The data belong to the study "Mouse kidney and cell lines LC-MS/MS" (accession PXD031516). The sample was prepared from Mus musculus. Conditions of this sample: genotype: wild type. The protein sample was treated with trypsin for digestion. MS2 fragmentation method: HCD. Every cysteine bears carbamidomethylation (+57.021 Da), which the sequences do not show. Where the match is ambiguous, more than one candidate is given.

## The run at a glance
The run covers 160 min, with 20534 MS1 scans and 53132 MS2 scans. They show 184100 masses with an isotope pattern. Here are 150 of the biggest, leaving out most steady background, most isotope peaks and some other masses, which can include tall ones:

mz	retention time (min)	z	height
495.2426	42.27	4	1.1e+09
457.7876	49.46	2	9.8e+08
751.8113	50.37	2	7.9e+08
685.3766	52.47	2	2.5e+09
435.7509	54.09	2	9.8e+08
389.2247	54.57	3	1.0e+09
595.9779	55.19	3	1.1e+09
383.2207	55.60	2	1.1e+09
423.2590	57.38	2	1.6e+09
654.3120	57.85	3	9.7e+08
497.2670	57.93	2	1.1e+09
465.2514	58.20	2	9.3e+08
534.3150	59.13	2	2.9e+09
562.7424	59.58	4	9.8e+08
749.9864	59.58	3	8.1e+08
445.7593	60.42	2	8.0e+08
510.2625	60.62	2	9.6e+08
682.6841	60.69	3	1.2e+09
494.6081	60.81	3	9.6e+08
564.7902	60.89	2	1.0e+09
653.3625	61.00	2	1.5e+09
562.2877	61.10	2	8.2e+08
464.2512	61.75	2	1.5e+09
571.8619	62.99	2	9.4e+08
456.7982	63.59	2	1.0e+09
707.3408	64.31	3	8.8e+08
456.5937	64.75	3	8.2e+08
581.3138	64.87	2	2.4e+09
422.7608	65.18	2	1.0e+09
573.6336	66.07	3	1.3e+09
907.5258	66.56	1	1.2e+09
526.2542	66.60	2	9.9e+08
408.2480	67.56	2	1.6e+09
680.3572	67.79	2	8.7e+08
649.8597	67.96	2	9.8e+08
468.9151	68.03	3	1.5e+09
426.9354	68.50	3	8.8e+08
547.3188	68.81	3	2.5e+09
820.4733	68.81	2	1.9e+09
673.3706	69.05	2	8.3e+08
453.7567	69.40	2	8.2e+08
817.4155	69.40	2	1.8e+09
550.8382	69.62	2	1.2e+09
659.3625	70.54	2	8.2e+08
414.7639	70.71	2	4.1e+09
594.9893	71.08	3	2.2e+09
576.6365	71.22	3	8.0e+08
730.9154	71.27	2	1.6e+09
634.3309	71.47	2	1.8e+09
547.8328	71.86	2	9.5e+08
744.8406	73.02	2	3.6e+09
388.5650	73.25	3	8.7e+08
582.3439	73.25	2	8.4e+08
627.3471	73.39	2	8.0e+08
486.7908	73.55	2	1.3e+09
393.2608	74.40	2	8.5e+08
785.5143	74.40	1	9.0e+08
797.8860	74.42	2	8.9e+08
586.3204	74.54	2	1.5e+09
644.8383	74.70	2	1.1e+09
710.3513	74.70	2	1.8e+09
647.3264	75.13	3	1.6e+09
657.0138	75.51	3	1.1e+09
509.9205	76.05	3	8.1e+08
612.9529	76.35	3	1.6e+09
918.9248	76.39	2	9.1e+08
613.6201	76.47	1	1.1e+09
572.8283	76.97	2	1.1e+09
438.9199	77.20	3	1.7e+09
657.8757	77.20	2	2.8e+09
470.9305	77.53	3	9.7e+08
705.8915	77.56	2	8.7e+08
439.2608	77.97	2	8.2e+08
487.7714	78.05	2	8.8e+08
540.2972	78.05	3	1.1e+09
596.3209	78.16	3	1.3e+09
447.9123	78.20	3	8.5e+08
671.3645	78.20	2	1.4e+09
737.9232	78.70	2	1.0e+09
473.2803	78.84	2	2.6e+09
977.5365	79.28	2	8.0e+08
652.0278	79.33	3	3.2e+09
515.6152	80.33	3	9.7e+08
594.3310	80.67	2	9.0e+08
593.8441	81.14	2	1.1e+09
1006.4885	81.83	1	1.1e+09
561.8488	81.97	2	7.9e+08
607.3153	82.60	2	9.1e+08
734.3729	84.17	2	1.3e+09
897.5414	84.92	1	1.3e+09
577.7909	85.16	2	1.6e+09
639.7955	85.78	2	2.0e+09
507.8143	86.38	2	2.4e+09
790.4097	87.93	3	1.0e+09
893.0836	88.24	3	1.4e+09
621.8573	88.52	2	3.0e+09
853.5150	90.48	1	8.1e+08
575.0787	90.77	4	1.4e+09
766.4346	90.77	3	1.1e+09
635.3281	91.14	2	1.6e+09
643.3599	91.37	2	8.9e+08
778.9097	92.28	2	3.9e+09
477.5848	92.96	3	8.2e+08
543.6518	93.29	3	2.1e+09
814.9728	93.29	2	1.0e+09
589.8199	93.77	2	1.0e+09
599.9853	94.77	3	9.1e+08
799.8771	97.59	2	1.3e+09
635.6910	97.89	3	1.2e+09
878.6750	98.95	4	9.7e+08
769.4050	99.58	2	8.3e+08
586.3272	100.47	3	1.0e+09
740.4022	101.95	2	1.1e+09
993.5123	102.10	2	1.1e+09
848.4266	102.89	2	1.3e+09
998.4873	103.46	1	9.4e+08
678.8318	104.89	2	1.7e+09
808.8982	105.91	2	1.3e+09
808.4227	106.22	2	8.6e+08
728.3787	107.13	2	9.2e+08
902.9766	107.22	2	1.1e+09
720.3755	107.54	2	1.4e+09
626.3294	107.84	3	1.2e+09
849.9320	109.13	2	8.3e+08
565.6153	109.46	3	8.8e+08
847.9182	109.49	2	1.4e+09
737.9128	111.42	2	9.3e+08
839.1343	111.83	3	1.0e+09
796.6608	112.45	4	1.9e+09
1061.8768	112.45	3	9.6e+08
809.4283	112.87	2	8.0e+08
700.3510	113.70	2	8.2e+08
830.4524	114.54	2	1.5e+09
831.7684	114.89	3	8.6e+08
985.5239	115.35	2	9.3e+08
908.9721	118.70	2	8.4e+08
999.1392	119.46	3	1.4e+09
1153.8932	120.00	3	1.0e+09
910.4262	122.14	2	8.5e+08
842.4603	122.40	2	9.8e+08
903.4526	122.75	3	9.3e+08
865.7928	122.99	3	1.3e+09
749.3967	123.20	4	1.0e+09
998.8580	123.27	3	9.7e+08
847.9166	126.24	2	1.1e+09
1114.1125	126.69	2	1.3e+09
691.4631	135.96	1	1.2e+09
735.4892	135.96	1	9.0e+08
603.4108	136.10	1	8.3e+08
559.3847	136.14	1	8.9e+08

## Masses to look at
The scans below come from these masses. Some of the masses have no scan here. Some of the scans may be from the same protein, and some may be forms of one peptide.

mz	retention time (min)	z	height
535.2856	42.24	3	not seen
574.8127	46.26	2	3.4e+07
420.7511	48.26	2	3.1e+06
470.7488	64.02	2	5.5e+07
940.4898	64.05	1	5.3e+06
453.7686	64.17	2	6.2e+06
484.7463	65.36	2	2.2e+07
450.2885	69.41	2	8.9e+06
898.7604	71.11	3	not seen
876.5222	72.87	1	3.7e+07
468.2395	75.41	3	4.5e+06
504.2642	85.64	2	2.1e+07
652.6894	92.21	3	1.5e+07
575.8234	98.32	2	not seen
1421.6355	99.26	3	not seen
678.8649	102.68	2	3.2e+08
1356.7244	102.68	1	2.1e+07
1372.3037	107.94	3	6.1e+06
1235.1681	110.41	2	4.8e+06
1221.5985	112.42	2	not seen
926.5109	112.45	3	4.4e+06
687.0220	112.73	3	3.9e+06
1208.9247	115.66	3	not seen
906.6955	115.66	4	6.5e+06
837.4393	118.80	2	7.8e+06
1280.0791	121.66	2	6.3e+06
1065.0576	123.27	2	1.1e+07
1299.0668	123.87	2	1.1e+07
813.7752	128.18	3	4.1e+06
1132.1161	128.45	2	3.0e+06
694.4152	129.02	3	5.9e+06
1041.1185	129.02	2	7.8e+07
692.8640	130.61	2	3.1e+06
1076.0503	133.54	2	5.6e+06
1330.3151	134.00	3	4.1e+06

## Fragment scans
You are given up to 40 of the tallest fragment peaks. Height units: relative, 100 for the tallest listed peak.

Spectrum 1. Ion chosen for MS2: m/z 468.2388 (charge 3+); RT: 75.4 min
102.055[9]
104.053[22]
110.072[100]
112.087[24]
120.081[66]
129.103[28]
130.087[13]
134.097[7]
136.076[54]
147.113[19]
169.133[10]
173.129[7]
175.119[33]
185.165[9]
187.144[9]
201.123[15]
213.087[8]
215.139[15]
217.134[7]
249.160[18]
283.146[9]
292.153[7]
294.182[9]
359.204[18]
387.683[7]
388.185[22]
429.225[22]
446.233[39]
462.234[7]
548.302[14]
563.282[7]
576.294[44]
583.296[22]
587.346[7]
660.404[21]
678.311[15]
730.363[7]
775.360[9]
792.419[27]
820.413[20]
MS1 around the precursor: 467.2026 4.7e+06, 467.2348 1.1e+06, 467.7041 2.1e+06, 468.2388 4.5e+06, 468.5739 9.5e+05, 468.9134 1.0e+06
Peaks accounted for: y1 at 175.119; y3 at 359.204; y4 at 446.233; y5 at 583.296; y5++ at 292.153; y6 at 730.363; b3 at 429.225; b4 at 576.294; b6 at 820.413; y5-H2O++ at 283.146; a4 at 548.302; a6 at 792.419; precursor-H2O+++ at 462.234; Imm-H at 110.072; Imm-R-NH3 at 112.087; Imm-F at 120.081
First choice: [Formyl]-RPFFPFHSPSR - moderate

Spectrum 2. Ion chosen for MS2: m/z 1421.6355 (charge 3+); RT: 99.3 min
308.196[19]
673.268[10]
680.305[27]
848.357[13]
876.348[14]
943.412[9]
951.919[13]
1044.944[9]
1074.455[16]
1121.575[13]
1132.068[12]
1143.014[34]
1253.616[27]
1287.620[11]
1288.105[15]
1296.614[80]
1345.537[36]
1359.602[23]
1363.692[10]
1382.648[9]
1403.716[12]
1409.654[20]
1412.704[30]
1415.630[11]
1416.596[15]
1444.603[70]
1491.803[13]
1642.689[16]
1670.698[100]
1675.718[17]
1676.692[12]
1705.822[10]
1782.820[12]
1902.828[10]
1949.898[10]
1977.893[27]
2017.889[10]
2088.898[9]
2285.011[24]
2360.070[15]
Peaks accounted for: -
First choice: no peptide assigned

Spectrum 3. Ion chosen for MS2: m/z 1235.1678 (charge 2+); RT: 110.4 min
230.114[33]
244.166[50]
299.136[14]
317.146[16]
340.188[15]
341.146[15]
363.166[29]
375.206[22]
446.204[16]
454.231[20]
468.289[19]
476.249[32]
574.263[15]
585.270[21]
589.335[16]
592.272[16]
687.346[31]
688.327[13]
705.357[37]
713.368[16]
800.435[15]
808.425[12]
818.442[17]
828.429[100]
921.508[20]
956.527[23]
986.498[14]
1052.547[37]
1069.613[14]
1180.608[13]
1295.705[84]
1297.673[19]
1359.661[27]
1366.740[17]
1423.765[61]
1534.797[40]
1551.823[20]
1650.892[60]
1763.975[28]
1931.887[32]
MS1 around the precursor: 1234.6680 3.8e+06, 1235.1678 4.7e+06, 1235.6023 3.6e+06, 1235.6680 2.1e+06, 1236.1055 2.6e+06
Peaks accounted for: y2 at 244.166; y3 at 375.206; y7 at 828.429; y8 at 956.527; y9 at 1069.613; y11 at 1295.705; y12 at 1366.740; y13 at 1423.765; y14 at 1551.823; y15 at 1650.892; y16 at 1763.975; b2 at 230.114; b3 at 317.146; b5 at 592.272; b6 at 705.357; b7 at 818.442; y6-H2O at 713.368; y14-NH3 at 1534.797; b3-H2O at 299.136; b4-H2O at 446.204; b5-H2O at 574.263; b6-H2O at 687.346; b6-NH3 at 688.327; b7-H2O at 800.435; int. PEL at 340.188; int. PNE at 341.146; int. QSF at 363.166; int. PNEI at 454.231; int. SFQL at 476.249; int. PNEIM at 585.270
First choice: TQSFQLIVQGAPELKPNEIMPK with an M+1 precursor - very strong

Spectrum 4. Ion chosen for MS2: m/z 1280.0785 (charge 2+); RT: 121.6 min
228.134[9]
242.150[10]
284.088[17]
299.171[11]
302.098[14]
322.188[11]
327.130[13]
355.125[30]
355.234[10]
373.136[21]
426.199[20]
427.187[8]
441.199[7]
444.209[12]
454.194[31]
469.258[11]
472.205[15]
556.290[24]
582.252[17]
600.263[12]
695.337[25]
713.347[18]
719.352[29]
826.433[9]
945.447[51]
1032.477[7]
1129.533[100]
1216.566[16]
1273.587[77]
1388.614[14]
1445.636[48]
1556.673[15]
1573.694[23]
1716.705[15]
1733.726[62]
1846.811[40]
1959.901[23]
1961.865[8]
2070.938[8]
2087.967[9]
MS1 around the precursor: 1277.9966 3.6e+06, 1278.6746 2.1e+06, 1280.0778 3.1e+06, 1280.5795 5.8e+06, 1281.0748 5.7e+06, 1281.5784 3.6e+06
Peaks accounted for: y2 at 322.188; y3 at 469.258; y4 at 556.290; y5 at 719.352; y7 at 945.447; y8 at 1032.477; y9 at 1129.533; y10 at 1216.566; y11 at 1273.587; y12 at 1388.614; y13 at 1445.636; y14 at 1573.694; y15 at 1733.726; y16 at 1846.811; y17 at 1959.901; y18 at 2087.967; b3 at 302.098; b4 at 373.136; b5 at 472.205; b6 at 600.263; b7 at 713.347; b8 at 826.433; y14-NH3 at 1556.673; y15-NH3 at 1716.705; y18-NH3 at 2070.938; b3-H2O at 284.088; b4-H2O at 355.125; b5-H2O at 454.194; b6-H2O at 582.252; b7-H2O at 695.337; a5 at 444.209; int. VQ at 228.134; int. QL at 242.150; int. AVQ at 299.171; int. QLL at 355.234
First choice: EGDAVQLLCQGDGSPSPEYSFFR - very strong

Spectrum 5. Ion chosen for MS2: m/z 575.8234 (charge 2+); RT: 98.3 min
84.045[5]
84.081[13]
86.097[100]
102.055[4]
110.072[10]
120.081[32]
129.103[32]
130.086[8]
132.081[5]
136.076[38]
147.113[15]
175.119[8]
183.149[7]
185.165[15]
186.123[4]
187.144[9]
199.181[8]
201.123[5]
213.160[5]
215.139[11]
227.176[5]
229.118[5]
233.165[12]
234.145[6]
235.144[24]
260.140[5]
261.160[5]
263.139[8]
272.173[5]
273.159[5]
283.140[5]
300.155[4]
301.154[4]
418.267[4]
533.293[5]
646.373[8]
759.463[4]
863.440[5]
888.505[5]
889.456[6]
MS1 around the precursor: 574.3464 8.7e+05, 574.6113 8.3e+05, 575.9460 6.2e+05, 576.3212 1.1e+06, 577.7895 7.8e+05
Peaks accounted for: y1 at 147.113; y2 at 234.145; y4 at 418.267; y5 at 533.293; y6 at 646.373; y7 at 759.463; y8 at 888.505; b2 at 263.139; y1-H2O at 129.103; y1-NH3 at 130.086; a2 at 235.144; int. LI-CO at 199.181; int. LS at 201.123; int. LI at 227.176; int. ID at 229.118; int. IDA at 300.155; Imm-E-H2O at 84.045; Imm-K-NH3 at 84.081; Imm-L/I at 86.097; Imm-E at 102.055; Imm-Y at 136.076
First choice: VYELIDALSK - very strong

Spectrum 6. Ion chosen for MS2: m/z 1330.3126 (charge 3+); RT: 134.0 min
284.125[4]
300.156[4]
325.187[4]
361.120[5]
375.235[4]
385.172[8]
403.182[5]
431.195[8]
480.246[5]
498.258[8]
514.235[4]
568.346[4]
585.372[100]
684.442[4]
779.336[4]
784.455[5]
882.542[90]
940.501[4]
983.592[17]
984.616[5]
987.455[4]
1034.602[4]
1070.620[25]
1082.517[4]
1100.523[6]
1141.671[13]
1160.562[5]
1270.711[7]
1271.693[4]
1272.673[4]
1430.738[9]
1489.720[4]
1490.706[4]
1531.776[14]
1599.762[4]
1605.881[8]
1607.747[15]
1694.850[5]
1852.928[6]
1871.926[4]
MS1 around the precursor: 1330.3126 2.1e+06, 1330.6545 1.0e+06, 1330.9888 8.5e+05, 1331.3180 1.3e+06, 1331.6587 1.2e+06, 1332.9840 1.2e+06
Peaks accounted for: y3 at 375.235; y5 at 585.372; y6 at 684.442; y8 at 882.542; y9 at 983.592; y10 at 1070.620; y11 at 1141.671; y12 at 1270.711; y13 at 1430.738; y14 at 1531.776; y15 at 1694.850; y17 at 1852.928; b4 at 403.182; b10 at 987.455; b11 at 1100.523; y5-NH3 at 568.346; b3-H2O at 284.125; b4-H2O at 385.172; b5-H2O at 498.258; b11-H2O at 1082.517; int. LAD at 300.156; int. CEA at 361.120
First choice: DSVTLADGPMLSLQSVTFDSAGTYTCEASTPTVPLLSR with an M+1 precursor - strong

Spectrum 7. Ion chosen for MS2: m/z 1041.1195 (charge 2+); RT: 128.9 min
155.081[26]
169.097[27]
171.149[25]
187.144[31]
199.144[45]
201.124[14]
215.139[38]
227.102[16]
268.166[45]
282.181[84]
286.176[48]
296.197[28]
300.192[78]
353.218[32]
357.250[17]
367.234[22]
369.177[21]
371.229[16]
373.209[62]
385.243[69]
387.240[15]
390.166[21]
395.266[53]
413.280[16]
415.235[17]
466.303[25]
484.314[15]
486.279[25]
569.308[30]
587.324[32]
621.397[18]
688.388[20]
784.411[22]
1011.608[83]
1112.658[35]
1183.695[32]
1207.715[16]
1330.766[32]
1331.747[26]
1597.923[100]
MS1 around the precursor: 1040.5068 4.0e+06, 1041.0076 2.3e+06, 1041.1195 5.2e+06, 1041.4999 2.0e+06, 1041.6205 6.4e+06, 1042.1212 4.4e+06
Peaks accounted for: y3 at 373.209; y6 at 688.388; y9 at 1011.608; y10 at 1112.658; y11 at 1183.695; y12 at 1330.766; y15 at 1597.923; b2 at 199.144; b3 at 300.192; b4 at 413.280; b5 at 484.314; b3-H2O at 282.181; b4-H2O at 395.266; b5-H2O at 466.303; a2 at 171.149; int. PG at 155.081; int. AP at 169.097; int. TI-CO at 187.144; int. VT at 201.124; int. TI at 215.139; int. PE at 227.102; int. PGL at 268.166; int. TIA at 286.176; int. VTIA at 385.243; int. PGLF at 415.235; int. PGLFAT at 587.324
First choice: VVTIAPGLFATPLLTTLPEK - very strong

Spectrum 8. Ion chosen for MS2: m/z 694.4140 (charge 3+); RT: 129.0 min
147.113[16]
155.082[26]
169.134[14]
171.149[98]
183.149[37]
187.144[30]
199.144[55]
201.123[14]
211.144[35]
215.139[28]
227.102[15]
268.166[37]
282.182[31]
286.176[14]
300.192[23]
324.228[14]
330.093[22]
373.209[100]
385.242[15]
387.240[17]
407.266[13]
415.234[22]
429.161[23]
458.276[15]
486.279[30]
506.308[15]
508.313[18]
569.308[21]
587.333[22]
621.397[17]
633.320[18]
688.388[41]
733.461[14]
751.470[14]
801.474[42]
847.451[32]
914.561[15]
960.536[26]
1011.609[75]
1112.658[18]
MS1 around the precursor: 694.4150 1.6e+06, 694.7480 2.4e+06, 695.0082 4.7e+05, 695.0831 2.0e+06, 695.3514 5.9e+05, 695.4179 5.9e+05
The same neutral mass as scan 7, in a different charge state and at about the same time. The peaks in common include scan 7's b2, b3, y3, y6, y9 and y10.
Peaks accounted for: y1 at 147.113; y3 at 373.209; y6 at 688.388; y7 at 801.474; y8 at 914.561; y9 at 1011.609; y9++ at 506.308; y10 at 1112.658; b2 at 199.144; b3 at 300.192; b8 at 751.470; b3-H2O at 282.182; b8-H2O at 733.461; a2 at 171.149; int. PG at 155.082; int. PL-CO at 183.149; int. TI-CO at 187.144; int. VT at 201.123; int. PL at 211.144; int. TI at 215.139; int. PE at 227.102; int. PGL at 268.166; int. TIA at 286.176; int. PLL at 324.228; int. VTIA at 385.242; int. PGLF at 415.234
First choice: VVTIAPGLFATPLLTTLPEK - very strong

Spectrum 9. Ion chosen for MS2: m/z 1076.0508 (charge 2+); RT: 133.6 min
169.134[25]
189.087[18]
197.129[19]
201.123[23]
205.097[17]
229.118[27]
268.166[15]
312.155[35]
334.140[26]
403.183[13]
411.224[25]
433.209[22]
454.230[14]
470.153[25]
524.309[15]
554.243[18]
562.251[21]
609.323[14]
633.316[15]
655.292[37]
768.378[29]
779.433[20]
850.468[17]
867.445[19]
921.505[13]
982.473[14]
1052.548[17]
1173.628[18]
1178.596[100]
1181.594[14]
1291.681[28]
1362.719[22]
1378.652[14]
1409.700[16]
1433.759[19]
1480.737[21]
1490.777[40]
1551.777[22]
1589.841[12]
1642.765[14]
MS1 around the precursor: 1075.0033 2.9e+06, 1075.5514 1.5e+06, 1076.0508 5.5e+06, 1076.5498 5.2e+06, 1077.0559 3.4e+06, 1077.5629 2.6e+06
Peaks accounted for: y4 at 554.243; y5 at 655.292; y6 at 768.378; y7 at 867.445; y8 at 982.473; y10 at 1178.596; y11 at 1291.681; y12 at 1362.719; y13 at 1433.759; y14 at 1490.777; y15 at 1589.841; b2 at 229.118; b4 at 433.209; b5 at 562.251; b11-H2O at 1052.548; a2 at 201.123; int. PV-CO at 169.134; int. PV at 197.129; int. FG at 205.097; int. PVD at 312.155; int. FGE at 334.140; int. PVDV at 411.224; int. PVDVL at 524.309
First choice: DLFGEVGAALPVDVLTYDEK - very strong

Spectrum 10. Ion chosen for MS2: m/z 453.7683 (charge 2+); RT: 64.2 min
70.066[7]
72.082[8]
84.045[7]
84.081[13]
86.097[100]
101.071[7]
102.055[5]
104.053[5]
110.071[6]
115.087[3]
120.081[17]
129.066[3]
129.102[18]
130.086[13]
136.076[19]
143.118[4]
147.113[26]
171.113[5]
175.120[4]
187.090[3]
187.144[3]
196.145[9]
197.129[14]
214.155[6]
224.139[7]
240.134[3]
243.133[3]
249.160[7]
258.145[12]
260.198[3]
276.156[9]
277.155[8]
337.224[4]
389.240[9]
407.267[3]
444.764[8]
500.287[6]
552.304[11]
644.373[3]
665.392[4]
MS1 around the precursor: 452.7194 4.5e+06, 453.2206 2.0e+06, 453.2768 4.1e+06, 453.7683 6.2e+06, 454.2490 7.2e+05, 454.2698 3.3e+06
Peaks accounted for: y1 at 147.113; y2 at 276.156; y3 at 389.240; y4 at 552.304; y5 at 665.392; y1-H2O at 129.102; y1-NH3 at 130.086; y2-H2O at 258.145; b2-H2O at 224.139; b3-H2O at 337.224; b4-H2O at 500.287; a1 at 101.071; a2 at 214.155; precursor-H2O++ at 444.764; int. LE at 243.133; int. LY-CO at 249.160; int. LY at 277.155; Imm-E-H2O at 84.045; Imm-K-NH3 at 84.081; Imm-L/I at 86.097; Imm-E at 102.055; Imm-Y at 136.076
First choice: QLLYLEK - very strong

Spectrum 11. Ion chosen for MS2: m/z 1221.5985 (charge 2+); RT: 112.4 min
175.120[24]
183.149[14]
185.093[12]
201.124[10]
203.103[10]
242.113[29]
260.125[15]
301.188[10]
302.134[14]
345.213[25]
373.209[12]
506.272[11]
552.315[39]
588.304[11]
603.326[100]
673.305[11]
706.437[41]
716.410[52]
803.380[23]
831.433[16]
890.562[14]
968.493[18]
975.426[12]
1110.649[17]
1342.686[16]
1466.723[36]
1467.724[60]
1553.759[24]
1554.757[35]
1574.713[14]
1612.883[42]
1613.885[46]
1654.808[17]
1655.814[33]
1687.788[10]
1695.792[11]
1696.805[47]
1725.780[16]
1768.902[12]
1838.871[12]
Peaks accounted for: y1 at 175.120; y4 at 506.272; y5 at 603.326; y6 at 716.410; y7 at 831.433; y8 at 968.493; y12 at 1466.723; y13 at 1553.759; y14 at 1654.808; b3 at 302.134; b6 at 673.305; y12 M+1 at 1467.724; y13 M+1 at 1554.757; y14 M+1 at 1655.814
First choice: VSDIEELTSPQCLHDLPPFSR with an M+2 precursor - very strong

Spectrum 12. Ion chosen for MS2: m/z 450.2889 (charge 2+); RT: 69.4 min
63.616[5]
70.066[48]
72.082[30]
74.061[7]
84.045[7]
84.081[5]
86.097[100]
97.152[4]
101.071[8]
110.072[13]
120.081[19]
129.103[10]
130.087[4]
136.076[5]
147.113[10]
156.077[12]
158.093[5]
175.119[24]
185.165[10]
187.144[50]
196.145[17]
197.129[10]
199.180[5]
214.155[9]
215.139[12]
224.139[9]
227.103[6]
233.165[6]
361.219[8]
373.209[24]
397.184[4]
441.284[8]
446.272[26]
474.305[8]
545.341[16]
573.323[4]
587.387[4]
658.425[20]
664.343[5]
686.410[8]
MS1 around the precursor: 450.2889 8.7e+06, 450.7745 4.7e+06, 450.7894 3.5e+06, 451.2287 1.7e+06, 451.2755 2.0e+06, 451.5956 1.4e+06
Peaks accounted for: y1 at 175.119; y4 at 446.272; y5 at 545.341; y6 at 658.425; y1-NH3 at 158.093; b2-H2O at 224.139; a1 at 101.071; a2 at 214.155; precursor-H2O++ at 441.284; Imm-V at 72.082; Imm-Q-NH3 at 84.045; Imm-L/I at 86.097
First choice: QLLVSALR - very strong

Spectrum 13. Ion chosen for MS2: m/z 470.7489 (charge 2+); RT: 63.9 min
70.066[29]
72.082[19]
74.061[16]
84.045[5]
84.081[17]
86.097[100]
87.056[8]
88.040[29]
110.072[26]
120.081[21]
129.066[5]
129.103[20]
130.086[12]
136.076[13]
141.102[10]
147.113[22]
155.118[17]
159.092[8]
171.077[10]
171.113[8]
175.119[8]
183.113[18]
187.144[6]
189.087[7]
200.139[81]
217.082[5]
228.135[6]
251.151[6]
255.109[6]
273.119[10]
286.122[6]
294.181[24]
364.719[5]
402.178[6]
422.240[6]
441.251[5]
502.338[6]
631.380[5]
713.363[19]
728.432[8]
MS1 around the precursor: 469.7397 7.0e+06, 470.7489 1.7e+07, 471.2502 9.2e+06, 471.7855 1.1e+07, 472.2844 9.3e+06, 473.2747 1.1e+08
Peaks accounted for: y1 at 147.113; y2 at 294.181; y3 at 441.251; y6 at 713.363; b2 at 228.135; y1-H2O at 129.103; y1-NH3 at 130.086; a1 at 87.056; a2 at 200.139; int. IG at 171.113; int. GNT-H2O at 255.109; int. GNT at 273.119; Imm-T at 74.061; Imm-K-NH3 at 84.081; Imm-L/I at 86.097; Imm-F at 120.081
First choice: NIGNTFFK - very strong

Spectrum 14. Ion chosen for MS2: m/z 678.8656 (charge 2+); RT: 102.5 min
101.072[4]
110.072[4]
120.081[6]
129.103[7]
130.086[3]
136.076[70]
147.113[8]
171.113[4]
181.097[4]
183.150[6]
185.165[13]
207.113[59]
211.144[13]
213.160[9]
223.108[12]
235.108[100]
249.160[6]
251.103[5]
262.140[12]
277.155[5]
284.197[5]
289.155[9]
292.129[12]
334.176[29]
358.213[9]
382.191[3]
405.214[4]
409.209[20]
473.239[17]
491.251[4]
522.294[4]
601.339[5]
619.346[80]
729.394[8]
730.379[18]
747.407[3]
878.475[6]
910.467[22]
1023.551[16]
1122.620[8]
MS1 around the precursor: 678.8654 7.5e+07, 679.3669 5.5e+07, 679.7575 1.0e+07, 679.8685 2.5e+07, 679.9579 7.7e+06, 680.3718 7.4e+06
Peaks accounted for: y1 at 147.113; y2 at 262.140; y3 at 409.209; y4 at 522.294; y5 at 619.346; y6 at 747.407; y7 at 910.467; y8 at 1023.551; y9 at 1122.620; b2 at 235.108; b3 at 334.176; y1-H2O at 129.103; y1-NH3 at 130.086; y5-H2O at 601.339; y6-H2O at 729.394; y6-NH3 at 730.379; a2 at 207.113; int. AV at 171.113; int. PL-CO at 183.150; int. VL-CO at 185.165; int. PL at 211.144; int. VL at 213.160; int. LY-CO at 249.160; int. LY at 277.155; int. AVL at 284.197; int. YQ at 292.129; int. PLF at 358.213; int. LYQ at 405.214; int. PLFD at 473.239; Imm-Q at 101.072; Imm-F at 120.081; Imm-Y at 136.076
First choice: YAVLYQPLFDK - very strong

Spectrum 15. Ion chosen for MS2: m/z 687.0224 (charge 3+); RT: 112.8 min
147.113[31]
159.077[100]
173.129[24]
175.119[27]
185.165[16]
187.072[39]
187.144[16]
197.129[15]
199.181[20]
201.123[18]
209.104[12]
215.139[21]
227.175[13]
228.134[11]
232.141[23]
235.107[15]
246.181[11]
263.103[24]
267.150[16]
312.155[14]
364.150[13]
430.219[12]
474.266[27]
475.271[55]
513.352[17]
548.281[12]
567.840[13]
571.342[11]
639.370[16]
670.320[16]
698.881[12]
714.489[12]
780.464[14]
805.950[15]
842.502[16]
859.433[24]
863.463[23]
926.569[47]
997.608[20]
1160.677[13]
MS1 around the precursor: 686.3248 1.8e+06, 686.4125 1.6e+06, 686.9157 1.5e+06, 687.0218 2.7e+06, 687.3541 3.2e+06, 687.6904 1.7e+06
Peaks accounted for: y1 at 147.113; y2 at 246.181; y6 at 714.489; y8 at 926.569; y9 at 997.608; y10++ at 567.840; y12++ at 698.881; y14++ at 805.950; y15++ at 863.463; b2 at 187.072; a2 at 159.077; int. FDT at 364.150
First choice: DAFDTLFDHAPDKLNLVK - very strong

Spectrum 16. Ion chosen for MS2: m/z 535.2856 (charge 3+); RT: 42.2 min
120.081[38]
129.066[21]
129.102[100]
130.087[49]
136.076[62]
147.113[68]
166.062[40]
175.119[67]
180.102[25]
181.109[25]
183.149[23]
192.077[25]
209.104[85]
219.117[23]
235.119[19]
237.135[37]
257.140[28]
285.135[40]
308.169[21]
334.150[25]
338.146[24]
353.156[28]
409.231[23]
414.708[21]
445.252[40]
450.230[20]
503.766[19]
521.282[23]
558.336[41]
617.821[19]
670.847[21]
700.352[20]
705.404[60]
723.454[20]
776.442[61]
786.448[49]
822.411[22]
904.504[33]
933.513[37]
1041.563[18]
Peaks accounted for: y1 at 175.119; y4 at 445.252; y5 at 558.336; y6 at 705.404; y7 at 776.442; y8 at 904.504; y9 at 1041.563; y9++ at 521.282; b3 at 353.156; b6 at 700.352; b7++ at 414.708; b8++ at 450.230; b12-H2O++ at 670.847; Imm-F at 120.081
First choice: TNHPLHQAFLQAAR - very strong

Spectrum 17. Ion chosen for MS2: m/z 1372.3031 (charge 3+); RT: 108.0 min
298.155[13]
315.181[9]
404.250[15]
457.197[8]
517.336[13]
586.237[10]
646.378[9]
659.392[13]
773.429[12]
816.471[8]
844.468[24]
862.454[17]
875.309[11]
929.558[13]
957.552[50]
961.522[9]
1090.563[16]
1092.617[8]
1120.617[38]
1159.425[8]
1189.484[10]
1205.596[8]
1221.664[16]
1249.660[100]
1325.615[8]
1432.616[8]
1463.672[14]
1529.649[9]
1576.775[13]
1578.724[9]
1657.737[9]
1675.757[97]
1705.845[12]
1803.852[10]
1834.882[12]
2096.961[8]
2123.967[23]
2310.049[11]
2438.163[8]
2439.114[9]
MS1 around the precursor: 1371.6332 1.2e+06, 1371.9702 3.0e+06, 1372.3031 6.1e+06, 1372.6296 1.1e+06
Peaks accounted for: y3 at 404.250; y4 at 517.336; y5 at 646.378; y7 at 862.454; y8 at 961.522; y9 at 1090.563; y10 at 1205.596; y12 at 1463.672; y14 at 1675.757; y15 at 1803.852; y23++ at 1432.616; b5 at 659.392; b6 at 773.429; b7 at 844.468; b8 at 957.552; b9 at 1120.617; b10 at 1249.660; b14 at 1705.845; b15 at 1834.882; b17 at 2123.967; b18 at 2310.049; b19 at 2438.163; b21++ at 1325.615; y5-NH3++ at 315.181; y14-H2O at 1657.737; a7 at 816.471; a8 at 929.558; a9 at 1092.617; a10 at 1221.664; int. EPTE at 457.197; int. PTEEE at 586.237
First choice: RFEIINAIYEPTEEECEWKPDEEDEVSEELKEK with an M+2 precursor - very strong

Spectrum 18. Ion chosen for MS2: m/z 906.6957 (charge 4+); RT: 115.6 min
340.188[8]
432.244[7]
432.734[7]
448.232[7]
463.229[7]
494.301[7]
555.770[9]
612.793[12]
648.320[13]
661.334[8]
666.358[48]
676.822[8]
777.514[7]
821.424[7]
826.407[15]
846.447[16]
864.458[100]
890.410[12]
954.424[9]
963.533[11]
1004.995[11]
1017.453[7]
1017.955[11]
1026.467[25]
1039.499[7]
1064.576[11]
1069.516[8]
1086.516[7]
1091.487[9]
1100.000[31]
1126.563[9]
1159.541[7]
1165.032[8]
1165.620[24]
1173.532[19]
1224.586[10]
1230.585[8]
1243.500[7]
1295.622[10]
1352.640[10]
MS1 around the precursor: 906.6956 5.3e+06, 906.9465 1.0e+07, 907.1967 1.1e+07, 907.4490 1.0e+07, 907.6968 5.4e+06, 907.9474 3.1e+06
Peaks accounted for: y4 at 432.244; y6 at 666.358; y8 at 864.458; y8++ at 432.734; y9 at 963.533; y10 at 1064.576; y11 at 1165.620; b7 at 821.424; b9 at 1039.499; b10++ at 555.770; b11 at 1224.586; b11++ at 612.793; b12 at 1295.622; b12++ at 648.320; b13 at 1352.640; b13++ at 676.822; b17++ at 890.410; b20++ at 1026.467; b21++ at 1100.000; b22++ at 1173.532; y8-H2O at 846.447; b20-H2O++ at 1017.453; b20-NH3++ at 1017.955; b21-NH3++ at 1091.487; b22-NH3++ at 1165.032; int. PHLD at 463.229; int. PTPHLD at 661.334
First choice: HDREGLLSMANAGPNTN[Deamidated]GSQFFITTVPTPHLDGK - moderate; or HDREGLLSMANAGPN[Deamidated]TNGSQFFITTVPTPHLDGK - very weak
The fragments leave the site open.

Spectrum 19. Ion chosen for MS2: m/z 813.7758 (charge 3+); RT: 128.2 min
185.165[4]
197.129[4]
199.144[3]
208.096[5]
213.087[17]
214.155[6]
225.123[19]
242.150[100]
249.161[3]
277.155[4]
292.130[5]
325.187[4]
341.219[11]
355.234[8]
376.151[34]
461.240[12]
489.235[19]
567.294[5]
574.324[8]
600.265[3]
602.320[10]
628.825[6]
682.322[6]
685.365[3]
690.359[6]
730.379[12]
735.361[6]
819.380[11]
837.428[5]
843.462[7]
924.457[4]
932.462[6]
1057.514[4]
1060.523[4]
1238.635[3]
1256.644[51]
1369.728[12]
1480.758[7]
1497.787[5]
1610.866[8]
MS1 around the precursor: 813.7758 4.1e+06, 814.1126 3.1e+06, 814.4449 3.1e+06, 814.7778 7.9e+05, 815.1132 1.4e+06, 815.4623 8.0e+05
Peaks accounted for: y4 at 567.294; y5 at 682.322; y6 at 819.380; y7 at 932.462; y8 at 1060.523; y10 at 1256.644; y10++ at 628.825; y11 at 1369.728; y11++ at 685.365; y12 at 1497.787; y13 at 1610.866; b2 at 242.150; b3 at 341.219; y10-H2O at 1238.635; y12-NH3 at 1480.758; b2-NH3 at 225.123; a2 at 214.155; int. VP at 197.129; int. PD at 213.087; int. YI-CO at 249.161; int. YI at 277.155; int. QVP at 325.187; int. ILQ at 355.234; int. PDY at 376.151; int. PDYI at 489.235; int. PDYIL at 602.320; int. PVQLHD at 690.359; int. PDYILQ at 730.379
First choice: LQVPDYILQLPVQLHDFSWK - very strong

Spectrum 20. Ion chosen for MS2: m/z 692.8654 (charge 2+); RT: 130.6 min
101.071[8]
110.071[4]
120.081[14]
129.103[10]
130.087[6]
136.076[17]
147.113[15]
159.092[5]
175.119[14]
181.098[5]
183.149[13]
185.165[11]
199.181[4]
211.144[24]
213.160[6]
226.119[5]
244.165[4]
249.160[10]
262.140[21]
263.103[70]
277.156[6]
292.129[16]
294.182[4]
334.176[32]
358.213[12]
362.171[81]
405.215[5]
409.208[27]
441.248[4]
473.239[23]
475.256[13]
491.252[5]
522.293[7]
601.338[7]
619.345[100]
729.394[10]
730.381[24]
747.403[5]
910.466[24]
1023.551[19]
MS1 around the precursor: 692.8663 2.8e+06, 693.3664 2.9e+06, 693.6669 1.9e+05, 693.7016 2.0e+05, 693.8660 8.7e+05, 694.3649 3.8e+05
Against scan 14, the neutral mass is about 28.00 Da heavier. Recurring here: that scan's y1, y2, y3, y4, y5, y6, y7 and y8. Moved by the same mass: that scan's b2 to 263.103, b3 to 362.171.
Peaks accounted for: y1 at 147.113; y2 at 262.140; y3 at 409.208; y4 at 522.293; y5 at 619.345; y6 at 747.403; y7 at 910.466; y8 at 1023.551; b2 at 263.103; b3 at 362.171; b4 at 475.256; y1-H2O at 129.103; y1-NH3 at 130.087; y5-H2O at 601.338; y6-H2O at 729.394; y6-NH3 at 730.381; a3 at 334.176; int. PL-CO at 183.149; int. VL-CO at 185.165; int. PL at 211.144; int. VL at 213.160; int. QP at 226.119; int. LY-CO at 249.160; int. LY at 277.156; int. YQ at 292.129; int. PLF at 358.213; int. LYQ at 405.215; int. PLFD at 473.239; Imm-Q at 101.071; Imm-F at 120.081; Imm-Y at 136.076
First choice: [Formyl]-YAVLYQPLFDK - strong

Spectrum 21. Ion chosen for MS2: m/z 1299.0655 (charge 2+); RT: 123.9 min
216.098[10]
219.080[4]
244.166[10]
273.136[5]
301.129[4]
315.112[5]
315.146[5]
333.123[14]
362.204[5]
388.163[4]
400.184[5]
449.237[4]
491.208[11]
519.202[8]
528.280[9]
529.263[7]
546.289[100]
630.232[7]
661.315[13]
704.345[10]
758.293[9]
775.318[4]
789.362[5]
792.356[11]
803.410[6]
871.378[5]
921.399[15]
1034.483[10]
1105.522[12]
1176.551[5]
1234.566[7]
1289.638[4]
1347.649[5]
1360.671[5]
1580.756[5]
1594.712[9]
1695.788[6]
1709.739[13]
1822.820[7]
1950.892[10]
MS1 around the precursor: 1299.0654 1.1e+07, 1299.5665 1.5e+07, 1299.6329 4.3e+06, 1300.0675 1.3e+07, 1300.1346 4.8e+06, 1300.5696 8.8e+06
Peaks accounted for: y3 at 362.204; y4 at 449.237; y5 at 546.289; y6 at 661.315; y7 at 792.356; y8 at 921.399; y9 at 1034.483; y10 at 1105.522; y11 at 1234.566; y12 at 1347.649; y14 at 1594.712; y15 at 1709.739; y16 at 1822.820; y18 at 1950.892; b2 at 219.080; b3 at 333.123; b4 at 519.202; b7 at 775.318; y5-H2O at 528.280; y5-NH3 at 529.263; b3-H2O at 315.112; b5-NH3 at 630.232; b7-NH3 at 758.293; b8-NH3 at 871.378; a4 at 491.208; int. NT at 216.098; int. NW-CO at 273.136; int. NW at 301.129; int. WQ at 315.146; int. SNW at 388.163; int. PSNT at 400.184
First choice: MSNWQGAIDSCLEALEMDPSNTK - very strong

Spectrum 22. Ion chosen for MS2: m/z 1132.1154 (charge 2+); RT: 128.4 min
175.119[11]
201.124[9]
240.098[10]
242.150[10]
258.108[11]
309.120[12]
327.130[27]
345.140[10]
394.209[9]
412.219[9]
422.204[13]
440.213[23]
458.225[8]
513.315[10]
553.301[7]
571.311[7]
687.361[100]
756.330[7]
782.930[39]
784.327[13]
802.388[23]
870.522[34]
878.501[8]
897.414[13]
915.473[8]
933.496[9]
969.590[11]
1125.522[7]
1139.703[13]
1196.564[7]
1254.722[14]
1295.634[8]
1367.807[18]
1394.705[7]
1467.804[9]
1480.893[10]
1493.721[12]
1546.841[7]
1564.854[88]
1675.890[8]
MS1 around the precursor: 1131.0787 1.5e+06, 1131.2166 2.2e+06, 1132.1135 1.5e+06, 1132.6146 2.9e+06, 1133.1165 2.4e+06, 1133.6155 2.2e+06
Peaks accounted for: y1 at 175.119; y7 at 687.361; y8 at 802.388; y9 at 915.473; y14 at 1467.804; y15 at 1564.854; y15++ at 782.930; b2 at 258.108; b3 at 345.140; b4 at 458.225; b5 at 571.311; y15-H2O at 1546.841; y16-NH3 at 1675.890; b2-H2O at 240.098; b3-H2O at 327.130; b4-H2O at 440.213; b5-H2O at 553.301; int. SL at 201.124; int. LQ at 242.150
First choice: EQSLLQPPTLQLLN[Deamidated]GMGPLGR - very strong

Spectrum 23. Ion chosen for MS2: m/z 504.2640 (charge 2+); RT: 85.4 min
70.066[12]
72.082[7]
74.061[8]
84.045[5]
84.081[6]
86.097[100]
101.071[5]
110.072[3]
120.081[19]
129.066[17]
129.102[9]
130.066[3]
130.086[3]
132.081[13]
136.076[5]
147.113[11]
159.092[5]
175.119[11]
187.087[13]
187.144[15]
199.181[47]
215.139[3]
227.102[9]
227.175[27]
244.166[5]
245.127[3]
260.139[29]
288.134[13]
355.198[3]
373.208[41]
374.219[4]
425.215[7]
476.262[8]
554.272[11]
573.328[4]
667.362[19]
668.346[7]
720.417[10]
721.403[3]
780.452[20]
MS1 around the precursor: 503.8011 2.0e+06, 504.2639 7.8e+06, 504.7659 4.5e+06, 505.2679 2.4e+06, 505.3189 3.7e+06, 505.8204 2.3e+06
Peaks accounted for: y1 at 147.113; y3 at 373.208; y5 at 573.328; b2 at 288.134; y1-H2O at 129.102; y1-NH3 at 130.086; y3-H2O at 355.198; a1 at 74.061; a2 at 260.139; int. PE at 227.102; Imm-P at 70.066; Imm-E-H2O at 84.045; Imm-K-NH3 at 84.081; Imm-L/I at 86.097; Imm-F at 120.081; Imm-W at 159.092
First choice: TWFSIPEK - strong

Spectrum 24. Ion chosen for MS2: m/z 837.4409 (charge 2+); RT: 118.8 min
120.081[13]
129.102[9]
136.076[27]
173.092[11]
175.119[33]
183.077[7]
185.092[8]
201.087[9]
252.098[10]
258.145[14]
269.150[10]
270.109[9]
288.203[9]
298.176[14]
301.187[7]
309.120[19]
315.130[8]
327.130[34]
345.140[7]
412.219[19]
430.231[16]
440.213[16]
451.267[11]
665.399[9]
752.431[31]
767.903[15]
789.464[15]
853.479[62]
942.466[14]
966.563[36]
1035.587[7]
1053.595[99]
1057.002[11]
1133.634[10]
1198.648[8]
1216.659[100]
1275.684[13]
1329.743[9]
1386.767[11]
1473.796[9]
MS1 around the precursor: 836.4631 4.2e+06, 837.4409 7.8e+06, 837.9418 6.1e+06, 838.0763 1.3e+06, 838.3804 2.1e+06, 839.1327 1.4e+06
Peaks accounted for: y1 at 175.119; y2 at 288.203; y3 at 451.267; y5 at 665.399; y6 at 752.431; y7 at 853.479; y8 at 966.563; y9 at 1053.595; y10 at 1216.659; y11 at 1329.743; y12 at 1386.767; y13 at 1473.796; b2 at 201.087; b4 at 345.140; y9-H2O at 1035.587; y10-H2O at 1198.648; b2-H2O at 183.077; b3-H2O at 270.109; b4-H2O at 327.130; b5-H2O at 440.213; a2 at 173.092; int. SGL at 258.145; Imm-Y at 136.076
First choice: EASGLYSLTSTLYLR - very strong

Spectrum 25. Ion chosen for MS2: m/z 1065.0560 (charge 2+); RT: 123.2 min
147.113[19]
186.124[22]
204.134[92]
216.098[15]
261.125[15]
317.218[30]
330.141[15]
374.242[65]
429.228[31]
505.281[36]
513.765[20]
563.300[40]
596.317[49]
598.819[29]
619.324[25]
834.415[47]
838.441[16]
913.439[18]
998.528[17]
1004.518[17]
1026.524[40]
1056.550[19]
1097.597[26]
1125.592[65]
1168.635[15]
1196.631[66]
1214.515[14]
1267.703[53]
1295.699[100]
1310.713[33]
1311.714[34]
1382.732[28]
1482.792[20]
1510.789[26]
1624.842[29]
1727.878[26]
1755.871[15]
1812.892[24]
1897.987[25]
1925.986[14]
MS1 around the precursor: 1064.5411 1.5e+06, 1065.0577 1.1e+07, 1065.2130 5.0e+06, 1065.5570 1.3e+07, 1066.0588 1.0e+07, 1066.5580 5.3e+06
Peaks accounted for: y1 at 147.113; y2 at 204.134; y3 at 317.218; y4 at 374.242; y5 at 505.281; y6 at 619.324; y8 at 834.415; y10 at 1004.518; b3 at 429.228; b7 at 913.439; b8 at 1026.524; b9 at 1125.592; b9++ at 563.300; b10 at 1196.631; b10++ at 598.819; b11 at 1295.699; b12 at 1382.732; b13 at 1510.789; b14 at 1624.842; b15 at 1755.871; b16 at 1812.892; b17 at 1925.986; y2-H2O at 186.124; a8 at 998.528; a9 at 1097.597; a10 at 1168.635; a11 at 1267.703; a13 at 1482.792; a15 at 1727.878; a17 at 1897.987; precursor-NH3++ at 1056.550; int. SQ at 216.098; int. SQN at 330.141
First choice: [Acetyl]-MVRPLNCIVAVSQNMGIGK - very strong

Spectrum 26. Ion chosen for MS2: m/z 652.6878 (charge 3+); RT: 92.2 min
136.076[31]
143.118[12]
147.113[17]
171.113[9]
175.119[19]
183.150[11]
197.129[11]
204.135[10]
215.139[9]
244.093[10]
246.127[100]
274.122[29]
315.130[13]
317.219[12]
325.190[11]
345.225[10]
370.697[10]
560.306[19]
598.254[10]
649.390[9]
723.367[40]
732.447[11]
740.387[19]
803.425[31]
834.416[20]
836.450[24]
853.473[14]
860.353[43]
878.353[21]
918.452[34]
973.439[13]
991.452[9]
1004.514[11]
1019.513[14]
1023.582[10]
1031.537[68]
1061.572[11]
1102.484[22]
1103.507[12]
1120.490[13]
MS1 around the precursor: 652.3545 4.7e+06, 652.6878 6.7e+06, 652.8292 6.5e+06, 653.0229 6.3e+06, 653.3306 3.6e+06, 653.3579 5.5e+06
Against scan 25, the neutral mass is about 173.06 Da lighter. Recurring here: that scan's y1, y2, y3, y8 and y10. Shifted by that mass: that scan's b7 to 740.387 (b6 here), b8 to 853.473 (b7 here), b10 to 1023.582 (b9 here).
Peaks accounted for: y1 at 147.113; y2 at 204.135; y3 at 317.219; y8 at 834.416; y10 at 1004.514; b6 at 740.387; b6++ at 370.697; b7 at 853.473; b9 at 1023.582; b6-NH3 at 723.367; b7-NH3 at 836.450; int. PLN at 325.190
First choice: VRPLNCIVAVSQNMGIGK - strong

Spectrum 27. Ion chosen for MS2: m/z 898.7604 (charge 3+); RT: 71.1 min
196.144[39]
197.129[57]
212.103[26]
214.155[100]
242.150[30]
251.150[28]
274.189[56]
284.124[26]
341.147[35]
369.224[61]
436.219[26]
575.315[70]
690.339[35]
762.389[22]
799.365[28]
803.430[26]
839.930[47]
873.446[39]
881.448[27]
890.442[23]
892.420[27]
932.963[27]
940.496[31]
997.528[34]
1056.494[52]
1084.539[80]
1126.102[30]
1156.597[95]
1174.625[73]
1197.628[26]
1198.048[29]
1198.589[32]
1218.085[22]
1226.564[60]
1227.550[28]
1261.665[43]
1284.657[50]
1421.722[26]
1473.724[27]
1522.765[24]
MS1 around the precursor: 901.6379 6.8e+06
Peaks accounted for: y2 at 274.189; y5 at 575.315; y6 at 690.339; y7 at 803.430; y8 at 940.496; y10 at 1084.539; y11 at 1197.628; y12 at 1284.657; y13 at 1421.722; y14 at 1522.765; y16++ at 839.930; y18++ at 932.963; y20++ at 1056.494; y23++ at 1198.048; y24++ at 1226.564; b2 at 242.150; b5-NH3 at 436.219; a2 at 214.155; precursor-H2O+++ at 892.420; int. GPG at 212.103; int. HI at 251.150; int. PGE at 284.124; int. GPGE at 341.147
First choice: QIGPGESCADGVTHSISGHIDATEVR with an M+1 precursor - very strong

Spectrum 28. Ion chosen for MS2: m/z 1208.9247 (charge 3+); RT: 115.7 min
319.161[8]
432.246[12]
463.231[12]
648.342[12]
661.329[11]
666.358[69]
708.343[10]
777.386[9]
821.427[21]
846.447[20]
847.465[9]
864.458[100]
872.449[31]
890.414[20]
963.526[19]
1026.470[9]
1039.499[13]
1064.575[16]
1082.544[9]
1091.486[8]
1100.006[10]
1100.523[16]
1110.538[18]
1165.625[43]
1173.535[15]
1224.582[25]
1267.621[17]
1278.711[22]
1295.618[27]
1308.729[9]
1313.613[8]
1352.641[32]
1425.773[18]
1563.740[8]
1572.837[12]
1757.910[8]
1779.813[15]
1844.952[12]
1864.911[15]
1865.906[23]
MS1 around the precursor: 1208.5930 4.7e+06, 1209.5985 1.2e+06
Peaks accounted for: y3 at 319.161; y4 at 432.246; y6 at 666.358; y8 at 864.458; y9 at 963.526; y10 at 1064.575; y11 at 1165.625; y12 at 1278.711; y13 at 1425.773; y14 at 1572.837; y17 at 1844.952; b6 at 708.343; b7 at 821.427; b9 at 1039.499; b10 at 1110.538; b11 at 1224.582; b12 at 1295.618; b13 at 1352.641; b15 at 1563.740; b17 at 1779.813; b17++ at 890.414; b20++ at 1026.470; b21++ at 1100.006; b22++ at 1173.535; y6-H2O at 648.342; y8-H2O at 846.447; b21-NH3++ at 1091.486; a10 at 1082.544; a12 at 1267.621; int. PHLD at 463.231; int. PTPHLD at 661.329
First choice: HDREGLLSMANAGPNTN[Deamidated]GSQFFITTVPTPHLDGK with an M+1 precursor - strong

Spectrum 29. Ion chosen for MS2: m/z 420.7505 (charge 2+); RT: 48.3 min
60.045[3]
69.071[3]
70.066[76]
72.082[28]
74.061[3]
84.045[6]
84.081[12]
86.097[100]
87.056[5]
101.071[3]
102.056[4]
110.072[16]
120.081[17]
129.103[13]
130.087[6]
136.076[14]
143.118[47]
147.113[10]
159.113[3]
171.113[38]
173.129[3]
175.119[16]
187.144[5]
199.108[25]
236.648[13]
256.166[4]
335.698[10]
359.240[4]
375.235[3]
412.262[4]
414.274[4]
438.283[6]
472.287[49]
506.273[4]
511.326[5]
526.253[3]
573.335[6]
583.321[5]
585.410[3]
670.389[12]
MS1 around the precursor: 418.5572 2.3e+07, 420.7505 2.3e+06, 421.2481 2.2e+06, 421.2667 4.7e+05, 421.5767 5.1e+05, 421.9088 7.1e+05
Peaks accounted for: y1 at 175.119; y3 at 375.235; y4 at 472.287; y4++ at 236.648; y5 at 573.335; y6 at 670.389; y6++ at 335.698; b2 at 171.113; a2 at 143.118; int. PT at 199.108; Imm-P at 70.066; Imm-V at 72.082; Imm-T at 74.061; Imm-L/I at 86.097
First choice: GLPTPTVR - very strong

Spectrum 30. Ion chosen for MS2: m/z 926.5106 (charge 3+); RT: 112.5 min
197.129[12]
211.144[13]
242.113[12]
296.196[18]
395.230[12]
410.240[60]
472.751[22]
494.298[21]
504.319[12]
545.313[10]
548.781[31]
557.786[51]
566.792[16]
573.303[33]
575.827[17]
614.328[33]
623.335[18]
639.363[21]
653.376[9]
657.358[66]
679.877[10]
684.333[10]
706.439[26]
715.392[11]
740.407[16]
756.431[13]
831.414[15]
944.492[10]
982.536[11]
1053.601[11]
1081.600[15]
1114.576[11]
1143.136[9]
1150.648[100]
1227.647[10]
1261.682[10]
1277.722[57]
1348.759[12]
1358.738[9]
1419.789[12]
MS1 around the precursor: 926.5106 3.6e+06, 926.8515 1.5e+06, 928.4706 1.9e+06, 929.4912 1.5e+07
Peaks accounted for: y5 at 653.376; y6 at 740.407; y8 at 982.536; y9 at 1081.600; y11 at 1277.722; y11++ at 639.363; y12 at 1348.759; y13 at 1419.789; b8 at 831.414; b9 at 944.492; b9++ at 472.751; b11++ at 566.792; b12++ at 623.335; b13 at 1358.738; b13++ at 679.877; b14++ at 715.392; b11-H2O at 1114.576; b11-H2O++ at 557.786; b12-H2O at 1227.647; b12-H2O++ at 614.328; int. PV at 197.129; int. PVV at 296.196
First choice: DTAVHHAVLSTLIAAPVVEISHQLQK - strong

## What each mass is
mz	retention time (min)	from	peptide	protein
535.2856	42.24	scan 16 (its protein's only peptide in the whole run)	TNHPLHQAFLQAAR	Chdh (rests on one peptide)
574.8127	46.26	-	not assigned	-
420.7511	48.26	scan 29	GLPTPTVR	Bcam
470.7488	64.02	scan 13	NIGNTFFK	Ppid
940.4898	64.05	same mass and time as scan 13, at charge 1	NIGNTFFK	Ppid
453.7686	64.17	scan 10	QLLYLEK	Ptp4a1 (or a close relative)
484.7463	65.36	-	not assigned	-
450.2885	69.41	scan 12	QLLVSALR	Rpp14
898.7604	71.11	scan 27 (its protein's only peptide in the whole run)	QIGPGESCADGVTHSISGHIDATEVR with an M+1 precursor	Cdcp1 (rests on one peptide)
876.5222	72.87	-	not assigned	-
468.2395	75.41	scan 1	[Formyl]-RPFFPFHSPSR (uncertain)	Cryab, if the peptide is right
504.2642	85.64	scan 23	TWFSIPEK	Dhfr
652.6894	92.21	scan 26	VRPLNCIVAVSQNMGIGK	Dhfr
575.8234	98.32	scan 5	VYELIDALSK	Rbsn
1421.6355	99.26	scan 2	not assigned	-
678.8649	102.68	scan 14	YAVLYQPLFDK	Nap1l1
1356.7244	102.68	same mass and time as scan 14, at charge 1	YAVLYQPLFDK	Nap1l1
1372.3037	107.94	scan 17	RFEIINAIYEPTEEECEWKPDEEDEVSEELKEK with an M+2 precursor	Nap1l1
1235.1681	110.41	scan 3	TQSFQLIVQGAPELKPNEIMPK with an M+1 precursor	Bcam
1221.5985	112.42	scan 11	VSDIEELTSPQCLHDLPPFSR with an M+2 precursor	Ncapg2
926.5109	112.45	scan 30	DTAVHHAVLSTLIAAPVVEISHQLQK	Ncapg2
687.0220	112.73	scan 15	DAFDTLFDHAPDKLNLVK	Parvb
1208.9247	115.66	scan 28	HDREGLLSMANAGPNTN[Deamidated]GSQFFITTVPTPHLDGK with an M+1 precursor	Ppid
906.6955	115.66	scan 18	HDREGLLSMANAGPNTN[Deamidated]GSQFFITTVPTPHLDGK (site uncertain)	Ppid
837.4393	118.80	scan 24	EASGLYSLTSTLYLR	Bcam
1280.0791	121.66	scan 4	EGDAVQLLCQGDGSPSPEYSFFR	Bcam
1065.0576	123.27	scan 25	[Acetyl]-MVRPLNCIVAVSQNMGIGK	Dhfr
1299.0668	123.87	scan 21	MSNWQGAIDSCLEALEMDPSNTK	Ppid
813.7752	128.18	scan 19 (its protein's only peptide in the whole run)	LQVPDYILQLPVQLHDFSWK	Cdcp1 (rests on one peptide)
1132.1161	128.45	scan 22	EQSLLQPPTLQLLN[Deamidated]GMGPLGR	Sik3
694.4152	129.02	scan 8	VVTIAPGLFATPLLTTLPEK	Hsd17b10
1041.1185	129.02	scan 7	VVTIAPGLFATPLLTTLPEK	Hsd17b10
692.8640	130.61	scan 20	[Formyl]-YAVLYQPLFDK	Nap1l1
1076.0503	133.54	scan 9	DLFGEVGAALPVDVLTYDEK	Rpp14
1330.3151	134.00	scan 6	DSVTLADGPMLSLQSVTFDSAGTYTCEASTPTVPLLSR with an M+1 precursor	Bcam

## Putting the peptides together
- Scans 3, 4, 6, 24 and 29: 5 peptides of Basal cell adhesion molecule (Bcam, Q9R069). These scans cover residues 204-218, 276-298, 382-389 and 393-452 of its 622 residues.
- Scans 9 and 12: 2 peptides of Ribonuclease P protein subunit p14 (Rpp14, Q9CQH8). These scans cover residues 40-67 of its 122 residues.
- Scans 11 and 30: 2 peptides of Condensin-2 complex subunit G2 (Ncapg2, Q6DFV1). These scans cover residues 995-1041 of its 1138 residues.
- Scans 13, 18, 21 and 28: 3 peptides of Peptidyl-prolyl cis-trans isomerase D (Ppid, Q9CR16). These scans cover residues 112-145, 228-235 and 286-308 of its 370 residues.
- Scans 14, 17 and 20: 2 peptides of Nucleosome assembly protein 1-like 1 (Nap1l1, P28656). These scans cover residues 106-149 of its 391 residues.
- Scans 19 and 27: 2 peptides of CUB domain-containing protein 1 (Cdcp1, Q5U462). These scans cover residues 148-173 and 430-449 of its 833 residues.
- Scans 23, 25 and 26: 3 peptides of Dihydrofolate reductase (Dhfr, P00375). These scans cover residues 1-19 and 57-64 of its 187 residues.